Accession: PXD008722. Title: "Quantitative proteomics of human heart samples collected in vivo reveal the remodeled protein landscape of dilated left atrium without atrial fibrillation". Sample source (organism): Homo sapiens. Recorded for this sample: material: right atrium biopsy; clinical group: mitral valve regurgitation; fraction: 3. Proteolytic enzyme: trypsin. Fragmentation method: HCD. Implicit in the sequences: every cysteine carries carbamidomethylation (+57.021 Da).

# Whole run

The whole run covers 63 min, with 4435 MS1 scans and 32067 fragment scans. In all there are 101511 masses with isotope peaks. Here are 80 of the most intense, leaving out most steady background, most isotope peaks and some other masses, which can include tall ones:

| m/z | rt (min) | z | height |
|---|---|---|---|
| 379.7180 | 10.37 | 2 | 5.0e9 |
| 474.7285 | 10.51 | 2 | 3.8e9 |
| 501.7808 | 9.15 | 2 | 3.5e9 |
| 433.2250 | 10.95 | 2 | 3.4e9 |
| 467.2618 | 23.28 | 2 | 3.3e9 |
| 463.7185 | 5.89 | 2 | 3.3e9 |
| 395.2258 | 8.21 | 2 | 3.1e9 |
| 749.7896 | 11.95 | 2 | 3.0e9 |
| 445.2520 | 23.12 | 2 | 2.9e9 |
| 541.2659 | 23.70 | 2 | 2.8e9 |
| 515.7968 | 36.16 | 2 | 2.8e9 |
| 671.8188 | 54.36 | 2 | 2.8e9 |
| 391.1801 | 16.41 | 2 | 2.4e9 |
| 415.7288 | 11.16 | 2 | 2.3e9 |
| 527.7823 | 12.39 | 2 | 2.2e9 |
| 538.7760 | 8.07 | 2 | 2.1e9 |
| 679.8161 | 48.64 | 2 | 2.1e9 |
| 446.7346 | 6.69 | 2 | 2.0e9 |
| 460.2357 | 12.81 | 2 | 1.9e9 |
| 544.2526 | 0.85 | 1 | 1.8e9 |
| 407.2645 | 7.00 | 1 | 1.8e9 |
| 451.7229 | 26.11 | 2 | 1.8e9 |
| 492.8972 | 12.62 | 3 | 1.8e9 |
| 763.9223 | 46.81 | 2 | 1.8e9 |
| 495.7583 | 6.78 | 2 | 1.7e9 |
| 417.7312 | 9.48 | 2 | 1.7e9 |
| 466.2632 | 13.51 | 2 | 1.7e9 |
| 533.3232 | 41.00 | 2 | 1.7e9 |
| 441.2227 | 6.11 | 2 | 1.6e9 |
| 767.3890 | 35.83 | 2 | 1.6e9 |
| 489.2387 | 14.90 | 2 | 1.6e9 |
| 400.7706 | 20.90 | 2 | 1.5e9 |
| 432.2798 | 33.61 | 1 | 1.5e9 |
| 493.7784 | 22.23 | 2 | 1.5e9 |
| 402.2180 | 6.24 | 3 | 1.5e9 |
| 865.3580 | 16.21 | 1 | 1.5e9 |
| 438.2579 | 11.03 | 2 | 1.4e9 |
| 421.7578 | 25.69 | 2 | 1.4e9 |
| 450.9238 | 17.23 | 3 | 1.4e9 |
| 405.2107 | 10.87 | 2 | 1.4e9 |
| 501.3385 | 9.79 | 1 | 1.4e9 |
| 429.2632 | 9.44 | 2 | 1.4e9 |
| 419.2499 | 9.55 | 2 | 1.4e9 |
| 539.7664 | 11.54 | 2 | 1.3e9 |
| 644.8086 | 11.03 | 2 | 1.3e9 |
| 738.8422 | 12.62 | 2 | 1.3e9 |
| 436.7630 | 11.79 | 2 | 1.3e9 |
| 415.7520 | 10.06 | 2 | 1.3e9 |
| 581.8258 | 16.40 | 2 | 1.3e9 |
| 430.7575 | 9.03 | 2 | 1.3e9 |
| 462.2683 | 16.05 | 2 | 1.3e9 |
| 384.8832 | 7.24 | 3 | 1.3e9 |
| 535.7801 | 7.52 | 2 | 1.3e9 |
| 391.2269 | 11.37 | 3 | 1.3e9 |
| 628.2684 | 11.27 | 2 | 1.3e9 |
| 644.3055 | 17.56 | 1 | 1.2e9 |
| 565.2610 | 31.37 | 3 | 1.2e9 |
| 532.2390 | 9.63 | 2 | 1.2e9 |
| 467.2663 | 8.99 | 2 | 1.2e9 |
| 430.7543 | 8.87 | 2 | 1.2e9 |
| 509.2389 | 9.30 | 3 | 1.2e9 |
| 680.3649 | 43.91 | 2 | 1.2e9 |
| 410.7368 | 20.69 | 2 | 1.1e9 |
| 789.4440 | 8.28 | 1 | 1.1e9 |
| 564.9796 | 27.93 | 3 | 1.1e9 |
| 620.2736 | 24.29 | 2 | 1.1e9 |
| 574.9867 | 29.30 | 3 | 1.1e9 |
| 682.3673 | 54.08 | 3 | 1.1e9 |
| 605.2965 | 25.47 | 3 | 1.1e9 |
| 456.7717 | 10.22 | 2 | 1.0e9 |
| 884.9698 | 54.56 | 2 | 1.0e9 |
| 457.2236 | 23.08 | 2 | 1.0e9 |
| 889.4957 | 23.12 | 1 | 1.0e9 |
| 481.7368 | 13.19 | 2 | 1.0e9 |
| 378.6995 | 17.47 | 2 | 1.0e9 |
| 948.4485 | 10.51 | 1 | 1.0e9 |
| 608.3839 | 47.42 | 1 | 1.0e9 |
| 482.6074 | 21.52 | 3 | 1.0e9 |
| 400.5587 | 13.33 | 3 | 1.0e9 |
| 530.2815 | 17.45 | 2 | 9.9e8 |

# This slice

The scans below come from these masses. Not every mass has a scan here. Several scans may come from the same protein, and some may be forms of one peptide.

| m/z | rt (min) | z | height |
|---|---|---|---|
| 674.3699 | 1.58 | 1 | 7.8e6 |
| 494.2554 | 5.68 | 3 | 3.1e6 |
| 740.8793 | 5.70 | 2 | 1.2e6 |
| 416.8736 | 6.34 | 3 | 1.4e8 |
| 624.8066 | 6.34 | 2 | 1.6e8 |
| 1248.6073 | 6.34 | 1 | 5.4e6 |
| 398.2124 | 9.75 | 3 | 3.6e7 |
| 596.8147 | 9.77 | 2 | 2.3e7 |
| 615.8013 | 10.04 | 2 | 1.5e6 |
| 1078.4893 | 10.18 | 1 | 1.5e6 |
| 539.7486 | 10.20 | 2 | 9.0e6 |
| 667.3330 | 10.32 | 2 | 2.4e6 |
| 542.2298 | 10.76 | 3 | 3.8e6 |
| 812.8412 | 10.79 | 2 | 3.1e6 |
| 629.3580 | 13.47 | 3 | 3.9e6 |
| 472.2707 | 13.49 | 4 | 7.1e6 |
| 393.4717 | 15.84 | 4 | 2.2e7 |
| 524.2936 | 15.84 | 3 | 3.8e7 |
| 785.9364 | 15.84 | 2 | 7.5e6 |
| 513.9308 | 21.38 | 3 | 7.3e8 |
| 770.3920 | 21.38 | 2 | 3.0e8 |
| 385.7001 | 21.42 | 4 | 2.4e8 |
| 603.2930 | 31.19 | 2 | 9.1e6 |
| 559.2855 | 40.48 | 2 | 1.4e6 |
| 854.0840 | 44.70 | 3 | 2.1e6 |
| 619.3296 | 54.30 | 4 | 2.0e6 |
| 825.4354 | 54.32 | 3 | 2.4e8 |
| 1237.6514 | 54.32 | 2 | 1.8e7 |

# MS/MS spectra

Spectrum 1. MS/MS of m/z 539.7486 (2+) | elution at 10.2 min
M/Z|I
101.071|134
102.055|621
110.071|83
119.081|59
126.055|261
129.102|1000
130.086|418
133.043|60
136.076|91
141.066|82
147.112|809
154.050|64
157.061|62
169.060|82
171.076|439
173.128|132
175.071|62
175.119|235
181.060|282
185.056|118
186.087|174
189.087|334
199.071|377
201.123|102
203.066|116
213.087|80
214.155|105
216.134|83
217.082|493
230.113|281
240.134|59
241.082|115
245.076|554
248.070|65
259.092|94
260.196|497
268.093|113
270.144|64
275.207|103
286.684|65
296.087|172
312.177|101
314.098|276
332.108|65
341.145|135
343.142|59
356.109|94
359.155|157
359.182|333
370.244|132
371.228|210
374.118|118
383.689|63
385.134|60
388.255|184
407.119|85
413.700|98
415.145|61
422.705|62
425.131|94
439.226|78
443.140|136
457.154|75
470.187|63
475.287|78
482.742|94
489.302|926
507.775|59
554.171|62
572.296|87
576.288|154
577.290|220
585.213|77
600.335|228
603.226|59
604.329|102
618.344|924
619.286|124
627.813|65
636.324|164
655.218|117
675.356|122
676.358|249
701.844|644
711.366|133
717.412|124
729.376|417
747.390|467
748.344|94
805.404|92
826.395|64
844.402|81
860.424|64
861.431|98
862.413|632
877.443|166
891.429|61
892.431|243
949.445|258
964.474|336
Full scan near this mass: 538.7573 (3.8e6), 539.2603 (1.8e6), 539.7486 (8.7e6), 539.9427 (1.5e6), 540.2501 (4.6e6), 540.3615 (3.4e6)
Annotated peaks:
147.112 → y1
260.196 → y2
388.255 → y3
489.302 → y4
618.344 → y5
747.390 → y6
862.413 → y7
949.445 → y8
217.082 → b2
332.108 → b3
129.102 → y1-H2O
130.086 → y1-NH3
370.244 → y3-H2O
371.228 → y3-NH3
600.335 → y5-H2O
729.376 → y6-H2O
844.402 → y7-H2O
422.705 → y7-H2O++
199.071 → b2-H2O
314.098 → b3-H2O
443.140 → b4-H2O
102.055 → a1
189.087 → a2
175.071 → int. SD-CO
185.056 → int. SD-H2O
203.066 → int. SD
230.113 → int. TQ
241.082 → int. EE-H2O
245.076 → int. DE
259.092 → int. EE
341.145 → int. ETQ-H2O
356.109 → int. DEE-H2O
359.155 → int. ETQ
374.118 → int. DEE
101.071 → imm(Q)
Candidate peptides: {"ESDEETQIK": "99%"}

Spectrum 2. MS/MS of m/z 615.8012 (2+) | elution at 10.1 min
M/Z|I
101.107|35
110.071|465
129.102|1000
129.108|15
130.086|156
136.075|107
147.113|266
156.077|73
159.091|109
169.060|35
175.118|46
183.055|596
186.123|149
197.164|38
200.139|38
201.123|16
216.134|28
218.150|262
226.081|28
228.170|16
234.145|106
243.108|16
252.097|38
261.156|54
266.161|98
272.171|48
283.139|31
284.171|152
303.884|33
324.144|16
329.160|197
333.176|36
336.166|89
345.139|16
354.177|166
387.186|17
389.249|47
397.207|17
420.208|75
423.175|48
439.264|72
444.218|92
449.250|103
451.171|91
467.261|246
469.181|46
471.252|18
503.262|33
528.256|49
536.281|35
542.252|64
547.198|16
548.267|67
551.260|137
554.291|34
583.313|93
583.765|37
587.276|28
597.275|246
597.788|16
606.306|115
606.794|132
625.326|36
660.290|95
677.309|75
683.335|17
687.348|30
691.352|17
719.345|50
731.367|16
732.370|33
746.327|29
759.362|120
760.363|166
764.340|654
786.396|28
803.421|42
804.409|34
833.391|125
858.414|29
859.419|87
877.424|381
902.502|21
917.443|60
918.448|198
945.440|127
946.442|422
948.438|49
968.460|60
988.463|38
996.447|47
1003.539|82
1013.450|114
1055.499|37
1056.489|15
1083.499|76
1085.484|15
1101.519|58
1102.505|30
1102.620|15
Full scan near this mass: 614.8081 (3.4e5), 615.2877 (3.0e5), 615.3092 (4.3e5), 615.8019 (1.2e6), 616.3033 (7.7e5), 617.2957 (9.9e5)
Annotated peaks:
147.113 → y1
218.150 → y2
333.176 → y3
420.208 → y4
548.267 → y5
677.309 → y6
764.340 → y7
877.424 → y8
503.262 → y9++
169.060 → b2
226.081 → b3
354.177 → b4
467.261 → b5
554.291 → b6
683.335 → b7
1013.450 → b10
129.102 → y1-H2O
130.086 → y1-NH3
200.139 → y2-H2O
201.123 → y2-NH3
746.327 → y7-H2O
859.419 → y8-H2O
336.166 → b4-H2O
449.250 → b5-H2O
536.281 → b6-H2O
439.264 → a5
606.794 → p-H2O++
283.139 → int. D(-18.01)GK
345.139 → int. SEQ
101.107 → imm(K)
Candidate peptides: {"AD(-18.01)GKISEQSDAK": "85%"}

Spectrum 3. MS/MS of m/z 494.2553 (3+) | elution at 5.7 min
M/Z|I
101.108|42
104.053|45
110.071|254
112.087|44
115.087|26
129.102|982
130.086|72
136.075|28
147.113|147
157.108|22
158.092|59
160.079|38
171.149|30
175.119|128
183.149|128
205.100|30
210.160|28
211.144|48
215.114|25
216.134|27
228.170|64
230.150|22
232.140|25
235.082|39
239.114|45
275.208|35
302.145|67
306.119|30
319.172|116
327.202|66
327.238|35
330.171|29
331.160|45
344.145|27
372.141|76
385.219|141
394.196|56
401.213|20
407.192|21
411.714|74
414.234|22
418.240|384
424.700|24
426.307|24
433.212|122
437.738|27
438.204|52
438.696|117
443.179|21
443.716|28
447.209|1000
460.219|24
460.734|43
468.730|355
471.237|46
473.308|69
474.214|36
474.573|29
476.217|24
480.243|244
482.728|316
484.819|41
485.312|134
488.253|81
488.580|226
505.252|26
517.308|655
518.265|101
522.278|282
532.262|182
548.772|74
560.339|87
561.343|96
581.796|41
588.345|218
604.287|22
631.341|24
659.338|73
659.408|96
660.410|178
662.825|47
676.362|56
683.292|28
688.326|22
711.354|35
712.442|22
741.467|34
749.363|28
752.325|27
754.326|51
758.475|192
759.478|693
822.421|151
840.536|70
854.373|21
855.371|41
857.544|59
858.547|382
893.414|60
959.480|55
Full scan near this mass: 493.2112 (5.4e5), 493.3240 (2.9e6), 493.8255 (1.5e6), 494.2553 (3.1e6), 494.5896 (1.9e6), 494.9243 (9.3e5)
Annotated peaks:
175.119 → y1
232.140 → y2
319.172 → y3
418.240 → y4
517.308 → y5
588.345 → y6
822.421 → y8
411.714 → y8++
959.480 → y9
480.243 → y9++
548.772 → y10++
662.825 → y12++
385.219 → b3
522.278 → b4
659.338 → b5
330.171 → b5++
893.414 → b7
447.209 → b7++
482.728 → b8++
532.262 → b9++
581.796 → b10++
157.108 → y1-H2O
158.092 → y1-NH3
215.114 → y2-NH3
302.145 → y3-NH3
401.213 → y4-NH3
471.237 → y9-H2O++
604.287 → y11-H2O++
505.252 → b4-NH3
438.204 → b7-H2O++
438.696 → b7-NH3++
474.214 → b8-NH3++
631.341 → a5
488.253 → p-H2O+++
488.580 → p-NH3+++
235.082 → int. HD(-18.01)
306.119 → int. D(-18.01)HA
372.141 → int. HHD(-18.01)
443.179 → int. HD(-18.01)HA
110.071 → imm(H)
112.087 → imm(R-NH3)
Candidate peptides: {"RVEHHD(-18.01)HAVVSGR": "90%"}

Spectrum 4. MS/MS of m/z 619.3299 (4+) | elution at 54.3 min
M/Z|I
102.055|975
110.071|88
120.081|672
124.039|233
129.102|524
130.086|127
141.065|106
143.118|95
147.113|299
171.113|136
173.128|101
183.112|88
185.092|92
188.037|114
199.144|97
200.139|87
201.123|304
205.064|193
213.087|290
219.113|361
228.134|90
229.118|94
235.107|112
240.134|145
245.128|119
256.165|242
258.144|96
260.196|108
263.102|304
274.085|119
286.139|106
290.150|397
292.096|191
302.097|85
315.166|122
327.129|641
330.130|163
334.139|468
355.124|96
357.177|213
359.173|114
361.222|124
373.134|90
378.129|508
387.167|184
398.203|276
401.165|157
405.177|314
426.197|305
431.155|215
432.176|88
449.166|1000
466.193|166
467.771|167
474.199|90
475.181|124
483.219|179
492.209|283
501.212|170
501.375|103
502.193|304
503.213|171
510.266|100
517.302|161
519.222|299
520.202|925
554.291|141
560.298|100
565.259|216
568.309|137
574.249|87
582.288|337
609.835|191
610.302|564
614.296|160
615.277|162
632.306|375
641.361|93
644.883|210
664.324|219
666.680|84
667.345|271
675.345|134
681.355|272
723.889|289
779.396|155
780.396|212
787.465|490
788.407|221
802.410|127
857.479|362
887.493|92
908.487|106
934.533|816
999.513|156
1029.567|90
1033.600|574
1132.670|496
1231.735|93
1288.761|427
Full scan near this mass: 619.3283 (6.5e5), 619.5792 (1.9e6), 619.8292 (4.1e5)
Annotated peaks:
147.113 → y1
260.196 → y2
501.375 → y4
787.465 → y7
934.533 → y8
467.771 → y8++
1033.600 → y9
517.302 → y9++
1132.670 → y10
1231.735 → y11
1288.761 → y12
644.883 → y12++
857.479 → y16++
205.064 → b2
292.096 → b3
405.177 → b4
519.222 → b5
632.306 → b6
129.102 → y1-H2O
130.086 → y1-NH3
141.065 → b2-CH4SO
274.085 → b3-H2O
387.167 → b4-H2O
501.212 → b5-H2O
502.193 → b5-NH3
568.309 → b6-CH4SO
614.296 → b6-H2O
615.277 → b6-NH3
256.165 → int. VGV
315.166 → int. SLN
327.129 → int. PDN
357.177 → int. NLE
426.197 → int. PDNV
483.219 → int. PDNVG
582.288 → int. PDNVGV
102.055 → imm(E)
120.081 → imm(F)
Candidate peptides: {"GM(+15.99)SLNLEPDNVGVVVFGNDKLIK": "99%"}

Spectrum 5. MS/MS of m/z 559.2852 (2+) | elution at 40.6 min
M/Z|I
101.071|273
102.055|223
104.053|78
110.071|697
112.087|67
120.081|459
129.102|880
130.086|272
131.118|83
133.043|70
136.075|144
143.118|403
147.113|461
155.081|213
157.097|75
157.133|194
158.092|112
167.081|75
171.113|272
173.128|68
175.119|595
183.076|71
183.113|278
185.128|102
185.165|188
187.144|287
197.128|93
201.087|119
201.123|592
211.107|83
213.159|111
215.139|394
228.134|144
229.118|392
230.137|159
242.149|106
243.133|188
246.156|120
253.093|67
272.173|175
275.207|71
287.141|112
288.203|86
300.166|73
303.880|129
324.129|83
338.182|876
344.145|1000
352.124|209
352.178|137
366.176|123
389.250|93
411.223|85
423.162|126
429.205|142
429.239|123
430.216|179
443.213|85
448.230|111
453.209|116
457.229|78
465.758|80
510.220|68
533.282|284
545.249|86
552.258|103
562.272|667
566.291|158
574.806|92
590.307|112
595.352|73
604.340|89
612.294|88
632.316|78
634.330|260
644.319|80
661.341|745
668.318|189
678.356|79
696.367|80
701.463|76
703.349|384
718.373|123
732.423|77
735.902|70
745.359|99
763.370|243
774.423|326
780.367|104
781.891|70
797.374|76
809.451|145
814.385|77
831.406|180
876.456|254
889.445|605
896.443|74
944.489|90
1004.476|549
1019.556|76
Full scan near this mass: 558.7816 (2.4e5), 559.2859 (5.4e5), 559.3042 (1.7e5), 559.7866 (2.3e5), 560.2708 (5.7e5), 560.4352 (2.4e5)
Annotated peaks:
175.119 → y1
246.156 → y2
448.230 → y3
562.272 → y4
661.341 → y5
774.423 → y6
889.445 → y7
1004.476 → y8
229.118 → b2
344.145 → b3
457.229 → b4
158.092 → y1-NH3
430.216 → y3-H2O
545.249 → y4-NH3
644.319 → y5-NH3
211.107 → b2-H2O
201.123 → a2
443.213 → int. DDLV
112.087 → imm(R-NH3)
Candidate peptides: {"LDDLVNW(+15.99)AR": "90%"}

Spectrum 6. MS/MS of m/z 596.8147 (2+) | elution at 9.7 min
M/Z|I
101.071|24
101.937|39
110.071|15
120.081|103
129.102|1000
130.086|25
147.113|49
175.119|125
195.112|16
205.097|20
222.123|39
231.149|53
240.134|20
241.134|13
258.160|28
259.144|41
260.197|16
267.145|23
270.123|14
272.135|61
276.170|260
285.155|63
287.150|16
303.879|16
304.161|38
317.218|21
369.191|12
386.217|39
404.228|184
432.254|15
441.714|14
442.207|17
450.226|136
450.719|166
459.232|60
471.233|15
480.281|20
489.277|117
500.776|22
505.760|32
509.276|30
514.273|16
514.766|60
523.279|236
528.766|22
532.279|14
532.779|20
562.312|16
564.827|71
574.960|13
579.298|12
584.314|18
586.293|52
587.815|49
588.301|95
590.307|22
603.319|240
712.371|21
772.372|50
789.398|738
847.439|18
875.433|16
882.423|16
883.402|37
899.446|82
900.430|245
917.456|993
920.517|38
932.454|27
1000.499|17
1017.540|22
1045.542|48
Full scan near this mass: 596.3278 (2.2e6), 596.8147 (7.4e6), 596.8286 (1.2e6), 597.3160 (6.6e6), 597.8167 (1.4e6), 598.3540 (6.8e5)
Annotated peaks:
175.119 → y1
304.161 → y2
432.254 → y3
489.277 → y4
603.319 → y5
789.398 → y6
917.456 → y7
459.232 → y7++
1045.542 → y8
523.279 → y8++
276.170 → b2
404.228 → b3
590.307 → b4
586.293 → y5-NH3
772.372 → y6-NH3
899.446 → y7-H2O
900.430 → y7-NH3
450.226 → y7-H2O++
450.719 → y7-NH3++
514.273 → y8-H2O++
514.766 → y8-NH3++
258.160 → b2-H2O
259.144 → b2-NH3
386.217 → b3-H2O
1000.499 → b8-H2O
562.312 → a4
588.301 → p-NH3++
101.071 → imm(Q)
120.081 → imm(F)
Candidate peptides: {"FKQWNGKER": "99%"}

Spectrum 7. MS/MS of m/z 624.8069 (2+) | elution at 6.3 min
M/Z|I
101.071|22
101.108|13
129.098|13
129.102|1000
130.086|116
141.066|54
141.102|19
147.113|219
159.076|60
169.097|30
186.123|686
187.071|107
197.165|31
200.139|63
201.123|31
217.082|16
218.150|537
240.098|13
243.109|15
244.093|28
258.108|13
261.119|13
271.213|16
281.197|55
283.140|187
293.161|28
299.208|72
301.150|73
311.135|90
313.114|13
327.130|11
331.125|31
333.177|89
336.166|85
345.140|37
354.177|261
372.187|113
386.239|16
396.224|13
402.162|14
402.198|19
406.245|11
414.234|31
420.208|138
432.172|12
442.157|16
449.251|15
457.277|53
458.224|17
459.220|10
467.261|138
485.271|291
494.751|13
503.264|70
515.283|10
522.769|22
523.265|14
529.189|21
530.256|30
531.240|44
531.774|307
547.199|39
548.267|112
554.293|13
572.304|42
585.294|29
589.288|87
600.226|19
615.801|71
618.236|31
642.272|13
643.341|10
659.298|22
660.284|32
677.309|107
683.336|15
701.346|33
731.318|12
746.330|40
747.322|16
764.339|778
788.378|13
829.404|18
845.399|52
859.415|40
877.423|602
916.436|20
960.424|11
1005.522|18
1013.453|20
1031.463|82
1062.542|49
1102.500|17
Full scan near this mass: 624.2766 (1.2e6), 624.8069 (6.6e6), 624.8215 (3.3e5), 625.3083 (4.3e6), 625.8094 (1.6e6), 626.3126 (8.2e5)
Relative to scan 2, this peptide measures about 18.01 Da heavier. Recurring here: scan 2's y2, y3, y4, y5, y6, y7, y8 and y9++. Moved by the same mass: scan 2's b2 to 187.071, b3 to 244.093, b4 to 372.187, b5 to 485.271, b6 to 572.304.
Annotated peaks:
147.113 → y1
218.150 → y2
333.177 → y3
420.208 → y4
548.267 → y5
677.309 → y6
764.339 → y7
877.423 → y8
1005.522 → y9
503.264 → y9++
1062.542 → y10
531.774 → y10++
589.288 → y11++
187.071 → b2
244.093 → b3
372.187 → b4
485.271 → b5
572.304 → b6
701.346 → b7
829.404 → b8
916.436 → b9
1031.463 → b10
1102.500 → b11
129.102 → y1-H2O
130.086 → y1-NH3
200.139 → y2-H2O
201.123 → y2-NH3
402.198 → y4-H2O
530.256 → y5-H2O
531.240 → y5-NH3
659.298 → y6-H2O
660.284 → y6-NH3
746.330 → y7-H2O
747.322 → y7-NH3
859.415 → y8-H2O
494.751 → y9-NH3++
522.769 → y10-H2O++
523.265 → y10-NH3++
354.177 → b4-H2O
467.261 → b5-H2O
554.293 → b6-H2O
683.336 → b7-H2O
1013.453 → b10-H2O
159.076 → a2
457.277 → a5
615.801 → p-H2O++
186.123 → int. GK
217.082 → int. SE
240.098 → int. EQ-H2O
258.108 → int. EQ
299.208 → int. GKI
301.150 → int. DGK
313.114 → int. QSD-H2O
327.130 → int. SEQ-H2O
331.125 → int. QSD
345.140 → int. SEQ
386.239 → int. GKIS
402.162 → int. QSDA
414.234 → int. DGKI
432.172 → int. SEQS
458.224 → int. ISEQ
101.071 → imm(Q)
101.108 → imm(K)
Candidate peptides: {"ADGKISEQSDAK": "99%"}

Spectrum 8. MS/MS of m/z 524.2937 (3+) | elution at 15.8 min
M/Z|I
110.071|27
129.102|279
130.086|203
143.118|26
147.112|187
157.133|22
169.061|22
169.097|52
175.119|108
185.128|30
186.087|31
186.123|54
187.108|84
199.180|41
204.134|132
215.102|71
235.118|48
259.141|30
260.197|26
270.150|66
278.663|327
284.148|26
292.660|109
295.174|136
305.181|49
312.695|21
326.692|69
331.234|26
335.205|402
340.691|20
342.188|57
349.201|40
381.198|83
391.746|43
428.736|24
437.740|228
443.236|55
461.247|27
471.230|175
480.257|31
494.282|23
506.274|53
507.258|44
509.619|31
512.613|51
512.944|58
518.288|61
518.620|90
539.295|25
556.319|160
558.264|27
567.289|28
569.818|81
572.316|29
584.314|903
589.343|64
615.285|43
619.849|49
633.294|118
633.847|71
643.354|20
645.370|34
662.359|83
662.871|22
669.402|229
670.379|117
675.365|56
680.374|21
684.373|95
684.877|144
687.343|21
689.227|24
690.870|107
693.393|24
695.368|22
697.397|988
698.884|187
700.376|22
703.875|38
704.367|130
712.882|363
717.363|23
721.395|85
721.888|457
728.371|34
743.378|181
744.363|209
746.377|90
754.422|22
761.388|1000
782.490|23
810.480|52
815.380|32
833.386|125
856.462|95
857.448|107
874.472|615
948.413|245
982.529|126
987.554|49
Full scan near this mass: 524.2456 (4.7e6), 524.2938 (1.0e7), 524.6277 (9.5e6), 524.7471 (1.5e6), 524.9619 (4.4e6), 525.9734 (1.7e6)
Annotated peaks:
147.112 → y1
204.134 → y2
305.181 → y3
589.343 → y5
295.174 → y5++
704.367 → y6
761.388 → y7
381.198 → y7++
874.472 → y8
437.740 → y8++
987.554 → y9
494.282 → y9++
693.393 → y12++
186.087 → b2
342.188 → b3
471.230 → b4
584.314 → b5
292.660 → b5++
697.397 → b6
349.201 → b6++
810.480 → b7
982.529 → b9
569.818 → b10++
633.847 → b11++
684.373 → b12++
712.882 → b13++
129.102 → y1-H2O
130.086 → y1-NH3
186.123 → y2-H2O
187.108 → y2-NH3
572.316 → y5-NH3
687.343 → y6-NH3
743.378 → y7-H2O
744.363 → y7-NH3
856.462 → y8-H2O
857.448 → y8-NH3
428.736 → y8-H2O++
684.877 → y12-NH3++
169.061 → b2-NH3
567.289 → b5-NH3
284.148 → b5-NH3++
680.374 → b6-NH3
340.691 → b6-NH3++
675.365 → b12-H2O++
703.875 → b13-H2O++
443.236 → a4
556.319 → a5
669.402 → a6
782.490 → a7
518.288 → p-H2O+++
518.620 → p-NH3+++
Candidate peptides: {"GQRELIIGDRQTGK": "99%"}

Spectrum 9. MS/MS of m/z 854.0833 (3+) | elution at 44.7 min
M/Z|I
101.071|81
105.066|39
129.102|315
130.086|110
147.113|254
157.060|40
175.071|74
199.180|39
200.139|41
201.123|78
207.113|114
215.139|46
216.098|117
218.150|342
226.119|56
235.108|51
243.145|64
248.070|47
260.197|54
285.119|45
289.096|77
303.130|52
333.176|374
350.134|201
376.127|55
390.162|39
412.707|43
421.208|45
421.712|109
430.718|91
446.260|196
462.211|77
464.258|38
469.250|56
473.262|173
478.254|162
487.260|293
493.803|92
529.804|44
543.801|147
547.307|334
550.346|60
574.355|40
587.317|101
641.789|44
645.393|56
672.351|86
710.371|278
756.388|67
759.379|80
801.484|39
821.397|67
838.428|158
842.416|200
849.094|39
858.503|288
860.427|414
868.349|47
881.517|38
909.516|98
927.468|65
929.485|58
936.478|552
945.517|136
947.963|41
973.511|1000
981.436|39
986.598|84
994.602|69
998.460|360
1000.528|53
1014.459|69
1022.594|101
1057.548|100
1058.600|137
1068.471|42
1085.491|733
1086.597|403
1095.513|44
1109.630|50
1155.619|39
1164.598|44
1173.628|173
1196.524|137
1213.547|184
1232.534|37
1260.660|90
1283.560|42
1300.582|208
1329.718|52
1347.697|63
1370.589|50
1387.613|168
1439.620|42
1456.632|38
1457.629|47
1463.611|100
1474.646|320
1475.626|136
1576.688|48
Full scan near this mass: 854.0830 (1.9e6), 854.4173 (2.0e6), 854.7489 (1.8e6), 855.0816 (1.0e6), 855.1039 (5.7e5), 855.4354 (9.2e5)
Annotated peaks:
147.113 → y1
218.150 → y2
333.176 → y3
446.260 → y4
547.307 → y5
710.371 → y6
838.428 → y7
998.460 → y8
1085.491 → y9
1213.547 → y10
1300.582 → y11
1387.613 → y12
1474.646 → y13
462.211 → b4
672.351 → b6
759.379 → b7
860.427 → b8
430.718 → b8++
973.511 → b9
487.260 → b9++
1086.597 → b10
543.801 → b10++
1173.628 → b11
587.317 → b11++
1260.660 → b12
1347.697 → b13
129.102 → y1-H2O
130.086 → y1-NH3
200.139 → y2-H2O
201.123 → y2-NH3
821.397 → y7-NH3
981.436 → y8-NH3
1068.471 → y9-NH3
1196.524 → y10-NH3
1283.560 → y11-NH3
641.789 → y11-H2O++
1370.589 → y12-NH3
1456.632 → y13-H2O
1457.629 → y13-NH3
842.416 → b8-H2O
421.712 → b8-H2O++
909.516 → b9-CH4SO
478.254 → b9-H2O++
1022.594 → b10-CH4SO
1109.630 → b11-CH4SO
1155.619 → b11-H2O
945.517 → a9
1058.600 → a10
157.060 → int. SS-H2O
175.071 → int. SS
215.139 → int. TL
216.098 → int. SQ
248.070 → int. SC
285.119 → int. SSQ-H2O
289.096 → int. CQ
303.130 → int. SSQ
376.127 → int. QSC
390.162 → int. SSSQ
101.071 → imm(Q)
Candidate peptides: {"GM(+15.99)TRPLSTLISSSQSCQYTLDAK": "99%"}

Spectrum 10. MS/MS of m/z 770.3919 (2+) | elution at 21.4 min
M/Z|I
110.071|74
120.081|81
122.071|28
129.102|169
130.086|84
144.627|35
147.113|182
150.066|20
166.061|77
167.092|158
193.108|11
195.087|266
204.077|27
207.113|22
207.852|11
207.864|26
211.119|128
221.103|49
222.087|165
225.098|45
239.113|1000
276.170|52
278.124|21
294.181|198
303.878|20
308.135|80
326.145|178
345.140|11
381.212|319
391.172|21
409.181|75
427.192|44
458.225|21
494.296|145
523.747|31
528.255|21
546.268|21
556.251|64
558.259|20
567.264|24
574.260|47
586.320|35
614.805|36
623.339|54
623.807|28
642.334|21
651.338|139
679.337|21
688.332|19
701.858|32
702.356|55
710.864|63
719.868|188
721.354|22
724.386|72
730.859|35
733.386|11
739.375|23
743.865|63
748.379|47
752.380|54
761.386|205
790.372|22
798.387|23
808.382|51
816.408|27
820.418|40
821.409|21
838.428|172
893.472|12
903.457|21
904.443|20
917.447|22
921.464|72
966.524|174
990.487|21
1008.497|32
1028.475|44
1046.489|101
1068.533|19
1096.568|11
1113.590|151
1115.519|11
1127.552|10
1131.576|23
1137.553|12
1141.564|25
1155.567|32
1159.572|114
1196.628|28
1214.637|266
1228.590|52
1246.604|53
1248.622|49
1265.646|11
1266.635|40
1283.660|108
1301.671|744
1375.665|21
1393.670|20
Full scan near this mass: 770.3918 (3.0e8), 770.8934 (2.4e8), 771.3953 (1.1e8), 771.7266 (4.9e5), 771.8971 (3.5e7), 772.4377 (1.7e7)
Annotated peaks:
147.113 → y1
294.181 → y2
381.212 → y3
494.296 → y4
623.339 → y5
724.386 → y6
838.428 → y7
966.524 → y8
1113.590 → y9
1214.637 → y10
1301.671 → y11
651.338 → y11++
719.868 → y12++
239.113 → b2
326.145 → b3
427.192 → b4
574.260 → b5
702.356 → b6
917.447 → b8
1046.489 → b9
523.747 → b9++
1159.572 → b10
1246.604 → b11
623.807 → b11++
1393.670 → b12
129.102 → y1-H2O
130.086 → y1-NH3
276.170 → y2-H2O
820.418 → y7-H2O
821.409 → y7-NH3
1096.568 → y9-NH3
1196.628 → y10-H2O
1283.660 → y11-H2O
642.334 → y11-H2O++
710.864 → y12-H2O++
221.103 → b2-H2O
308.135 → b3-H2O
409.181 → b4-H2O
556.251 → b5-H2O
798.387 → b7-H2O
1028.475 → b9-H2O
1141.564 → b10-H2O
1228.590 → b11-H2O
614.805 → b11-H2O++
1375.665 → b12-H2O
688.332 → b12-H2O++
211.119 → a2
546.268 → a5
1131.576 → a10
761.386 → p-H2O++
225.098 → int. HS
345.140 → int. NTE
458.225 → int. NTEI
110.071 → imm(H)
120.081 → imm(F)
Candidate peptides: {"THSTFKNTEISFK": "99%"}

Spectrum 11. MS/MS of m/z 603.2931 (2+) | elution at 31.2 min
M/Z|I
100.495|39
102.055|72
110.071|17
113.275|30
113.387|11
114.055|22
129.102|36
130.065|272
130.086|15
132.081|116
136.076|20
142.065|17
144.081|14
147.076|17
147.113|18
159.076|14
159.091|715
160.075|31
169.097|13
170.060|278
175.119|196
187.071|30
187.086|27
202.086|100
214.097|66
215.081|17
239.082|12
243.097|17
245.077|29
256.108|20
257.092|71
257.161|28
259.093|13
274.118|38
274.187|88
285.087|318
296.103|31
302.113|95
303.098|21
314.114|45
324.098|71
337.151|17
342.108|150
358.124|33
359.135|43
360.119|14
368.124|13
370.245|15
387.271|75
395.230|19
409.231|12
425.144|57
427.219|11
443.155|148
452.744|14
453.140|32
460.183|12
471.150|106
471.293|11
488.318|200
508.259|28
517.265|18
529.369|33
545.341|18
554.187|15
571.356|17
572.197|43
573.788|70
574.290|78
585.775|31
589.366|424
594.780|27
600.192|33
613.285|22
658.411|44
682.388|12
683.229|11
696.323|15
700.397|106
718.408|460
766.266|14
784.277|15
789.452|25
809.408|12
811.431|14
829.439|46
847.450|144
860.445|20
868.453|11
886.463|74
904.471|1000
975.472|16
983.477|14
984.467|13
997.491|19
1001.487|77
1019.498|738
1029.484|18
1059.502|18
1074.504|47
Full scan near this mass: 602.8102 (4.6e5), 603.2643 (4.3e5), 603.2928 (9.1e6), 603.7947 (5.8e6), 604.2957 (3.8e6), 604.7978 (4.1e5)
Annotated peaks:
175.119 → y1
274.187 → y2
387.271 → y3
488.318 → y4
589.366 → y5
718.408 → y6
847.450 → y7
904.471 → y8
452.744 → y8++
1019.498 → y9
302.113 → b2
359.135 → b3
257.161 → y2-NH3
370.245 → y3-NH3
471.293 → y4-NH3
571.356 → y5-H2O
700.397 → y6-H2O
829.439 → y7-H2O
886.463 → y8-H2O
1001.487 → y9-H2O
471.150 → b4-NH3
600.192 → b5-NH3
274.118 → a2
594.780 → p-NH3++
159.076 → int. GQ(+0.98)-CO
187.071 → int. GQ(+0.98)
259.093 → int. Q(+0.98)E
102.055 → imm(E)
159.091 → imm(W)
Candidate peptides: {"WDGQ(+0.98)ETTLVR": "99%"}

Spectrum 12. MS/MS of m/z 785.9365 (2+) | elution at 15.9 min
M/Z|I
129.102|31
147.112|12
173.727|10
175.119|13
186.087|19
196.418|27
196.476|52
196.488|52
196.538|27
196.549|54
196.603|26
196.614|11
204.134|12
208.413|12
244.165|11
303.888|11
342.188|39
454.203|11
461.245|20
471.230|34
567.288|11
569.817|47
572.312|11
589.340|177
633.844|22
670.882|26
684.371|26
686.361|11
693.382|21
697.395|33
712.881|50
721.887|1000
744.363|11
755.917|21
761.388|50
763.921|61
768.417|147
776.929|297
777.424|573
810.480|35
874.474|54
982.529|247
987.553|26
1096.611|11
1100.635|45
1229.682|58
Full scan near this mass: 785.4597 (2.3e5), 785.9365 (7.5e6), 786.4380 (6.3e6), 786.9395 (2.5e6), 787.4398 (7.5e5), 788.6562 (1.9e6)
The same neutral mass as scan 8, in a different charge state and at about the same time. The peaks in common include that scan's b12++, b13++, y1, y2, y5, y7, y8 and y9.
Annotated peaks:
147.112 → y1
204.134 → y2
589.340 → y5
761.388 → y7
874.474 → y8
987.553 → y9
1100.635 → y10
1229.682 → y11
186.087 → b2
342.188 → b3
471.230 → b4
697.395 → b6
810.480 → b7
982.529 → b9
569.817 → b10++
633.844 → b11++
684.371 → b12++
712.881 → b13++
129.102 → y1-H2O
572.312 → y5-NH3
686.361 → y6-H2O
744.363 → y7-NH3
454.203 → b4-NH3
567.288 → b5-NH3
776.929 → p-H2O++
777.424 → p-NH3++
Candidate peptides: {"GQRELIIGDRQTGK": "99%"}

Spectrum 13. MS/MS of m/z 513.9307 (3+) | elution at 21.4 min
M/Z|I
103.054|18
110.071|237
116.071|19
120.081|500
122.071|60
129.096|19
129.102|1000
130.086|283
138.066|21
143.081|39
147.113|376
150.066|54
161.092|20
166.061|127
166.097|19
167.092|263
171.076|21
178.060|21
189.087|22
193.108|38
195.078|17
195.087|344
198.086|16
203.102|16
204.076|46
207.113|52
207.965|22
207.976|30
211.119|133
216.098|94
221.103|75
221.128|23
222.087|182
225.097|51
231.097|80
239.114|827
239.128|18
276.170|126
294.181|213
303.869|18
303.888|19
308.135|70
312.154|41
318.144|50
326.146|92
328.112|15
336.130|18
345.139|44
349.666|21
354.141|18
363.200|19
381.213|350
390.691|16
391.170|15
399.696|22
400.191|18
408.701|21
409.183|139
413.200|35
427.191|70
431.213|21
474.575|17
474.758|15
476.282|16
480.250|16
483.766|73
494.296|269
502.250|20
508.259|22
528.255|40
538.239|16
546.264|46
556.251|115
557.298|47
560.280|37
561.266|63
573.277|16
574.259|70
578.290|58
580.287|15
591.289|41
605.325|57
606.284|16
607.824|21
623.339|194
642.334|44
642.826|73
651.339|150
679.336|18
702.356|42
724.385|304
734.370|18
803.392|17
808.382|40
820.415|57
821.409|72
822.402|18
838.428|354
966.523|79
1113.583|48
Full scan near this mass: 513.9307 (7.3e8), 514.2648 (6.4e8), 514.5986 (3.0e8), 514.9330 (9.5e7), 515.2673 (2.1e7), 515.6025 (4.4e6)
Same neutral mass as scan 10, at another charge and at about the same time. Shared peaks include scan 10's y3, y4, y5, y6, y7, y8, y9 and y11++.
Annotated peaks:
147.113 → y1
294.181 → y2
381.213 → y3
494.296 → y4
623.339 → y5
724.385 → y6
838.428 → y7
966.523 → y8
483.766 → y8++
1113.583 → y9
557.298 → y9++
607.824 → y10++
651.339 → y11++
480.250 → y12+++
239.114 → b2
326.146 → b3
427.191 → b4
574.259 → b5
702.356 → b6
408.701 → b7++
580.287 → b10++
129.102 → y1-H2O
130.086 → y1-NH3
276.170 → y2-H2O
363.200 → y3-H2O
476.282 → y4-H2O
605.325 → y5-H2O
820.415 → y7-H2O
821.409 → y7-NH3
474.758 → y8-H2O++
642.334 → y11-H2O++
642.826 → y11-NH3++
221.103 → b2-H2O
308.135 → b3-H2O
409.183 → b4-H2O
556.251 → b5-H2O
399.696 → b7-H2O++
400.191 → b7-NH3++
211.119 → a2
546.264 → a5
508.259 → p-NH3+++
161.092 → int. ST-CO
171.076 → int. ST-H2O
189.087 → int. ST
198.086 → int. NT-H2O
203.102 → int. TE-CO
216.098 → int. NT
225.097 → int. HS
231.097 → int. TE
345.139 → int. NTE
431.213 → int. TEIS
110.071 → imm(H)
120.081 → imm(F)
Candidate peptides: {"THSTFKNTEISFK": "99%"}

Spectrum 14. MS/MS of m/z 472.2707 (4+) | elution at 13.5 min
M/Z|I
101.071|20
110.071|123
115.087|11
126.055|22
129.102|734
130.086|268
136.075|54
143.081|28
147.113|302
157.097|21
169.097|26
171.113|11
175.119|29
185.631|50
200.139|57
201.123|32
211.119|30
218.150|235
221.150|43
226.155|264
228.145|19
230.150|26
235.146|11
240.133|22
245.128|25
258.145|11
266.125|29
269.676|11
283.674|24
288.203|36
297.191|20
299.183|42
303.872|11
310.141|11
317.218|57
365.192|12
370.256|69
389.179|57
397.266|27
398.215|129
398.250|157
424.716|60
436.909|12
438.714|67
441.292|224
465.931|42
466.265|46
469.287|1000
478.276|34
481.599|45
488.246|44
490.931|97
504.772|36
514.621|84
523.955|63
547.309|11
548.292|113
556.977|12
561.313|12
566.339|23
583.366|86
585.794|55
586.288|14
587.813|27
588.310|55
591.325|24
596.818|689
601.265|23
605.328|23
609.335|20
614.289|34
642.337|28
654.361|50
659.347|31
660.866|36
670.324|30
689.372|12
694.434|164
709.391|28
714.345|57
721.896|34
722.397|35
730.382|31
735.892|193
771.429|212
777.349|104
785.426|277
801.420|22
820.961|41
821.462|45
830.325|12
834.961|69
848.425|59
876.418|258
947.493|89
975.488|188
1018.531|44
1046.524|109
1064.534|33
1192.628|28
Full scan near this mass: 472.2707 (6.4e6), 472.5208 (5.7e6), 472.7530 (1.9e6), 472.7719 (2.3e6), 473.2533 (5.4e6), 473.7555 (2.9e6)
Annotated peaks:
147.113 → y1
218.150 → y2
317.218 → y3
504.772 → y9++
548.292 → y10++
1192.628 → y11
596.818 → y11++
398.215 → y11+++
660.866 → y12++
709.391 → y13++
228.145 → b2
299.183 → b3
398.250 → b4
469.287 → b5
235.146 → b5++
566.339 → b6
283.674 → b6++
694.434 → b7
654.361 → b13++
735.892 → b14++
490.931 → b14+++
785.426 → b15++
523.955 → b15+++
834.961 → b16++
556.977 → b16+++
129.102 → y1-H2O
130.086 → y1-NH3
200.139 → y2-H2O
201.123 → y2-NH3
587.813 → y11-H2O++
588.310 → y11-NH3++
820.961 → y16-H2O++
211.119 → b2-NH3
370.256 → a4
441.292 → a5
169.097 → int. AP
171.113 → int. AV
226.155 → int. PK
297.191 → int. APK
614.289 → int. PSSRGE
136.075 → imm(Y)
821.462 → y16-H2O++ 13C
Candidate peptides: {"ARAVAPKPSSRGEYVVAK": "99%"}

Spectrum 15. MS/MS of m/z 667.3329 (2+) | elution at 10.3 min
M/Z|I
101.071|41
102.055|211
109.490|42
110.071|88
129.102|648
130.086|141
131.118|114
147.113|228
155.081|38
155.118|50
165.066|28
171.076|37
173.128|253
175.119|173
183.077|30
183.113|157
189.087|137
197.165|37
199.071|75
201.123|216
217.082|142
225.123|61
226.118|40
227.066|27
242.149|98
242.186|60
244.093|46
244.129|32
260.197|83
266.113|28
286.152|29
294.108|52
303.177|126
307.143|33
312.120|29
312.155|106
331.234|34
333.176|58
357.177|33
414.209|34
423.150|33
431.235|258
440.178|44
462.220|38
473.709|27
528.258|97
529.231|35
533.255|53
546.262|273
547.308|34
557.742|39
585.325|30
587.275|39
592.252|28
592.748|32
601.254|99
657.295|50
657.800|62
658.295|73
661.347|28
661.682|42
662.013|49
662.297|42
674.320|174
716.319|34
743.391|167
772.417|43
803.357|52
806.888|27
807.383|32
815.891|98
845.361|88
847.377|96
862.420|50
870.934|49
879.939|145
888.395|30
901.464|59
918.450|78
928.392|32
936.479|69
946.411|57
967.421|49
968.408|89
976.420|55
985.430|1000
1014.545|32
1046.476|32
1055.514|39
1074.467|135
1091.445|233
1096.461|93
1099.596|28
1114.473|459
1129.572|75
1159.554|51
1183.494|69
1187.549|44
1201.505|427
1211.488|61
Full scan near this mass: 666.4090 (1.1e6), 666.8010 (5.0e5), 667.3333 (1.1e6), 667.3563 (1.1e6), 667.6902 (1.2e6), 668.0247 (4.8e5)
Relative to scan 1, the neutral mass is about 255.17 Da heavier. The peaks in common include that scan's y1, y2 and y7. Shifted by that mass: that scan's b3 to 587.275 (b5 here).
Annotated peaks:
147.113 → y1
260.197 → y2
862.420 → y7
587.275 → b5
716.319 → b6
845.361 → b7
946.411 → b8
473.709 → b8++
1074.467 → b9
1187.549 → b10
129.102 → y1-H2O
130.086 → y1-NH3
242.186 → y2-H2O
928.392 → b8-H2O
1046.476 → a9
1159.554 → a10
101.071 → imm(Q)
102.055 → imm(E)
Candidate peptides: {"VRESDEETQIK": "90%"}

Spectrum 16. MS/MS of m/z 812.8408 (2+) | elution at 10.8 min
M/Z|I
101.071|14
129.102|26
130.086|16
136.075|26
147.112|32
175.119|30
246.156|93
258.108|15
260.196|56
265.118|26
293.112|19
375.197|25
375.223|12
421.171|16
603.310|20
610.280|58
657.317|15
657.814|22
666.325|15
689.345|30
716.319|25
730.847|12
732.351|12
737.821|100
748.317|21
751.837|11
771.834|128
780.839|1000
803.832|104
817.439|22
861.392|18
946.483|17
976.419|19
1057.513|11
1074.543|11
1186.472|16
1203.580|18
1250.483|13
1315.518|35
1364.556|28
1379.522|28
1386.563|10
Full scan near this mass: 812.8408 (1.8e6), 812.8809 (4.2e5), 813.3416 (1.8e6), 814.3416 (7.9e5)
Annotated peaks:
175.119 → y1
246.156 → y2
375.197 → y3
603.310 → y5
732.351 → y6
861.392 → y7
976.419 → y8
610.280 → y10++
748.317 → y12++
1250.483 → b10
1379.522 → b11
716.319 → y12-CH4SO++
1315.518 → b11-CH4SO
1386.563 → b12-CH4SO
780.839 → p-CH4SO++
803.832 → p-H2O++
Candidate peptides: {"EM(+15.99)ESRDEEVEEAR": "99%"}

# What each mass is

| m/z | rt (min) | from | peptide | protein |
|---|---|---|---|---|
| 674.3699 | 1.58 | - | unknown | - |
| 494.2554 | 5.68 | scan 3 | RVEHHD(-18.01)HAVVSGR | AIFM1 |
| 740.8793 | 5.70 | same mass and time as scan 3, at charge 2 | RVEHHD(-18.01)HAVVSGR | AIFM1 |
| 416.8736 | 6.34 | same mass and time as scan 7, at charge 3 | ADGKISEQSDAK | ATP5F1A |
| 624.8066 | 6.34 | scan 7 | ADGKISEQSDAK | ATP5F1A |
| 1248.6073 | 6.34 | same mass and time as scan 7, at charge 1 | ADGKISEQSDAK | ATP5F1A |
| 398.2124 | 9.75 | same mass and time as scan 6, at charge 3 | FKQWNGKER | AIFM1 |
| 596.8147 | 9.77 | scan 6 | FKQWNGKER | AIFM1 |
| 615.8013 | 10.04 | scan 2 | AD(-18.01)GKISEQSDAK | ATP5F1A |
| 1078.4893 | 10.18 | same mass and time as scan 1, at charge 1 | ESDEETQIK | APOB |
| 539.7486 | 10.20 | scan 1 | ESDEETQIK | APOB |
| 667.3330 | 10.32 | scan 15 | VRESDEETQIK | APOB |
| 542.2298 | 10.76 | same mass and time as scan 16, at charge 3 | EM(+15.99)ESRDEEVEEAR | MYO18A |
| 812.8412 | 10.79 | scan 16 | EM(+15.99)ESRDEEVEEAR | MYO18A |
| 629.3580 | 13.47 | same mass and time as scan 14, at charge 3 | ARAVAPKPSSRGEYVVAK | NDUFS7 |
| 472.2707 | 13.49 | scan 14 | ARAVAPKPSSRGEYVVAK | NDUFS7 |
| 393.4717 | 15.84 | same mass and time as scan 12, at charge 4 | GQRELIIGDRQTGK | ATP5F1A |
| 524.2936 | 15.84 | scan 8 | GQRELIIGDRQTGK | ATP5F1A |
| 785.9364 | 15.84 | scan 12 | GQRELIIGDRQTGK | ATP5F1A |
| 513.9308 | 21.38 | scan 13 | THSTFKNTEISFK | FABP3 |
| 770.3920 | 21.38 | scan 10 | THSTFKNTEISFK | FABP3 |
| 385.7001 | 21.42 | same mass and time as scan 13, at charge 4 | THSTFKNTEISFK | FABP3 |
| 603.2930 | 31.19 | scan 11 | WDGQ(+0.98)ETTLVR | FABP3 |
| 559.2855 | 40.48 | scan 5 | LDDLVNW(+15.99)AR | NDUFS7 |
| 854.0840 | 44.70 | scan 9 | GM(+15.99)TRPLSTLISSSQSCQYTLDAK | APOB |
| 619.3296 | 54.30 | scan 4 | GM(+15.99)SLNLEPDNVGVVVFGNDKLIK | ATP5F1A |
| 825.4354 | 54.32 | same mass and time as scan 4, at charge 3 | GM(+15.99)SLNLEPDNVGVVVFGNDKLIK | ATP5F1A |
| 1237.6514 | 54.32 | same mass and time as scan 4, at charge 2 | GM(+15.99)SLNLEPDNVGVVVFGNDKLIK | ATP5F1A |

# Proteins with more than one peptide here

- Scans 1, 9 and 15: 3 peptides of Apolipoprotein B-100 (APOB, P04114). These scans cover residues 230-252 and 4045-4055 of its 4563 residues.
- Scans 2, 4, 7, 8 and 12: 3 peptides of ATP synthase F(1) complex subunit alpha, mitochondrial (ATP5F1A, P25705). These scans cover residues 104-126, 205-218 and 528-539 of its 553 residues.
- Scans 3 and 6: 2 peptides of Apoptosis-inducing factor 1, mitochondrial (AIFM1, O95831). These scans cover residues 193-201 and 451-463 of its 613 residues.
- Scans 5 and 14: 2 peptides of NADH dehydrogenase [ubiquinone] iron-sulfur protein 7, mitochondrial (NDUFS7, O75251). These scans cover residues 49-75 of its 213 residues.
- Scans 10, 11 and 13: 2 peptides of Fatty acid-binding protein, heart (FABP3, P05413). These scans cover residues 54-66 and 98-107 of its 133 residues.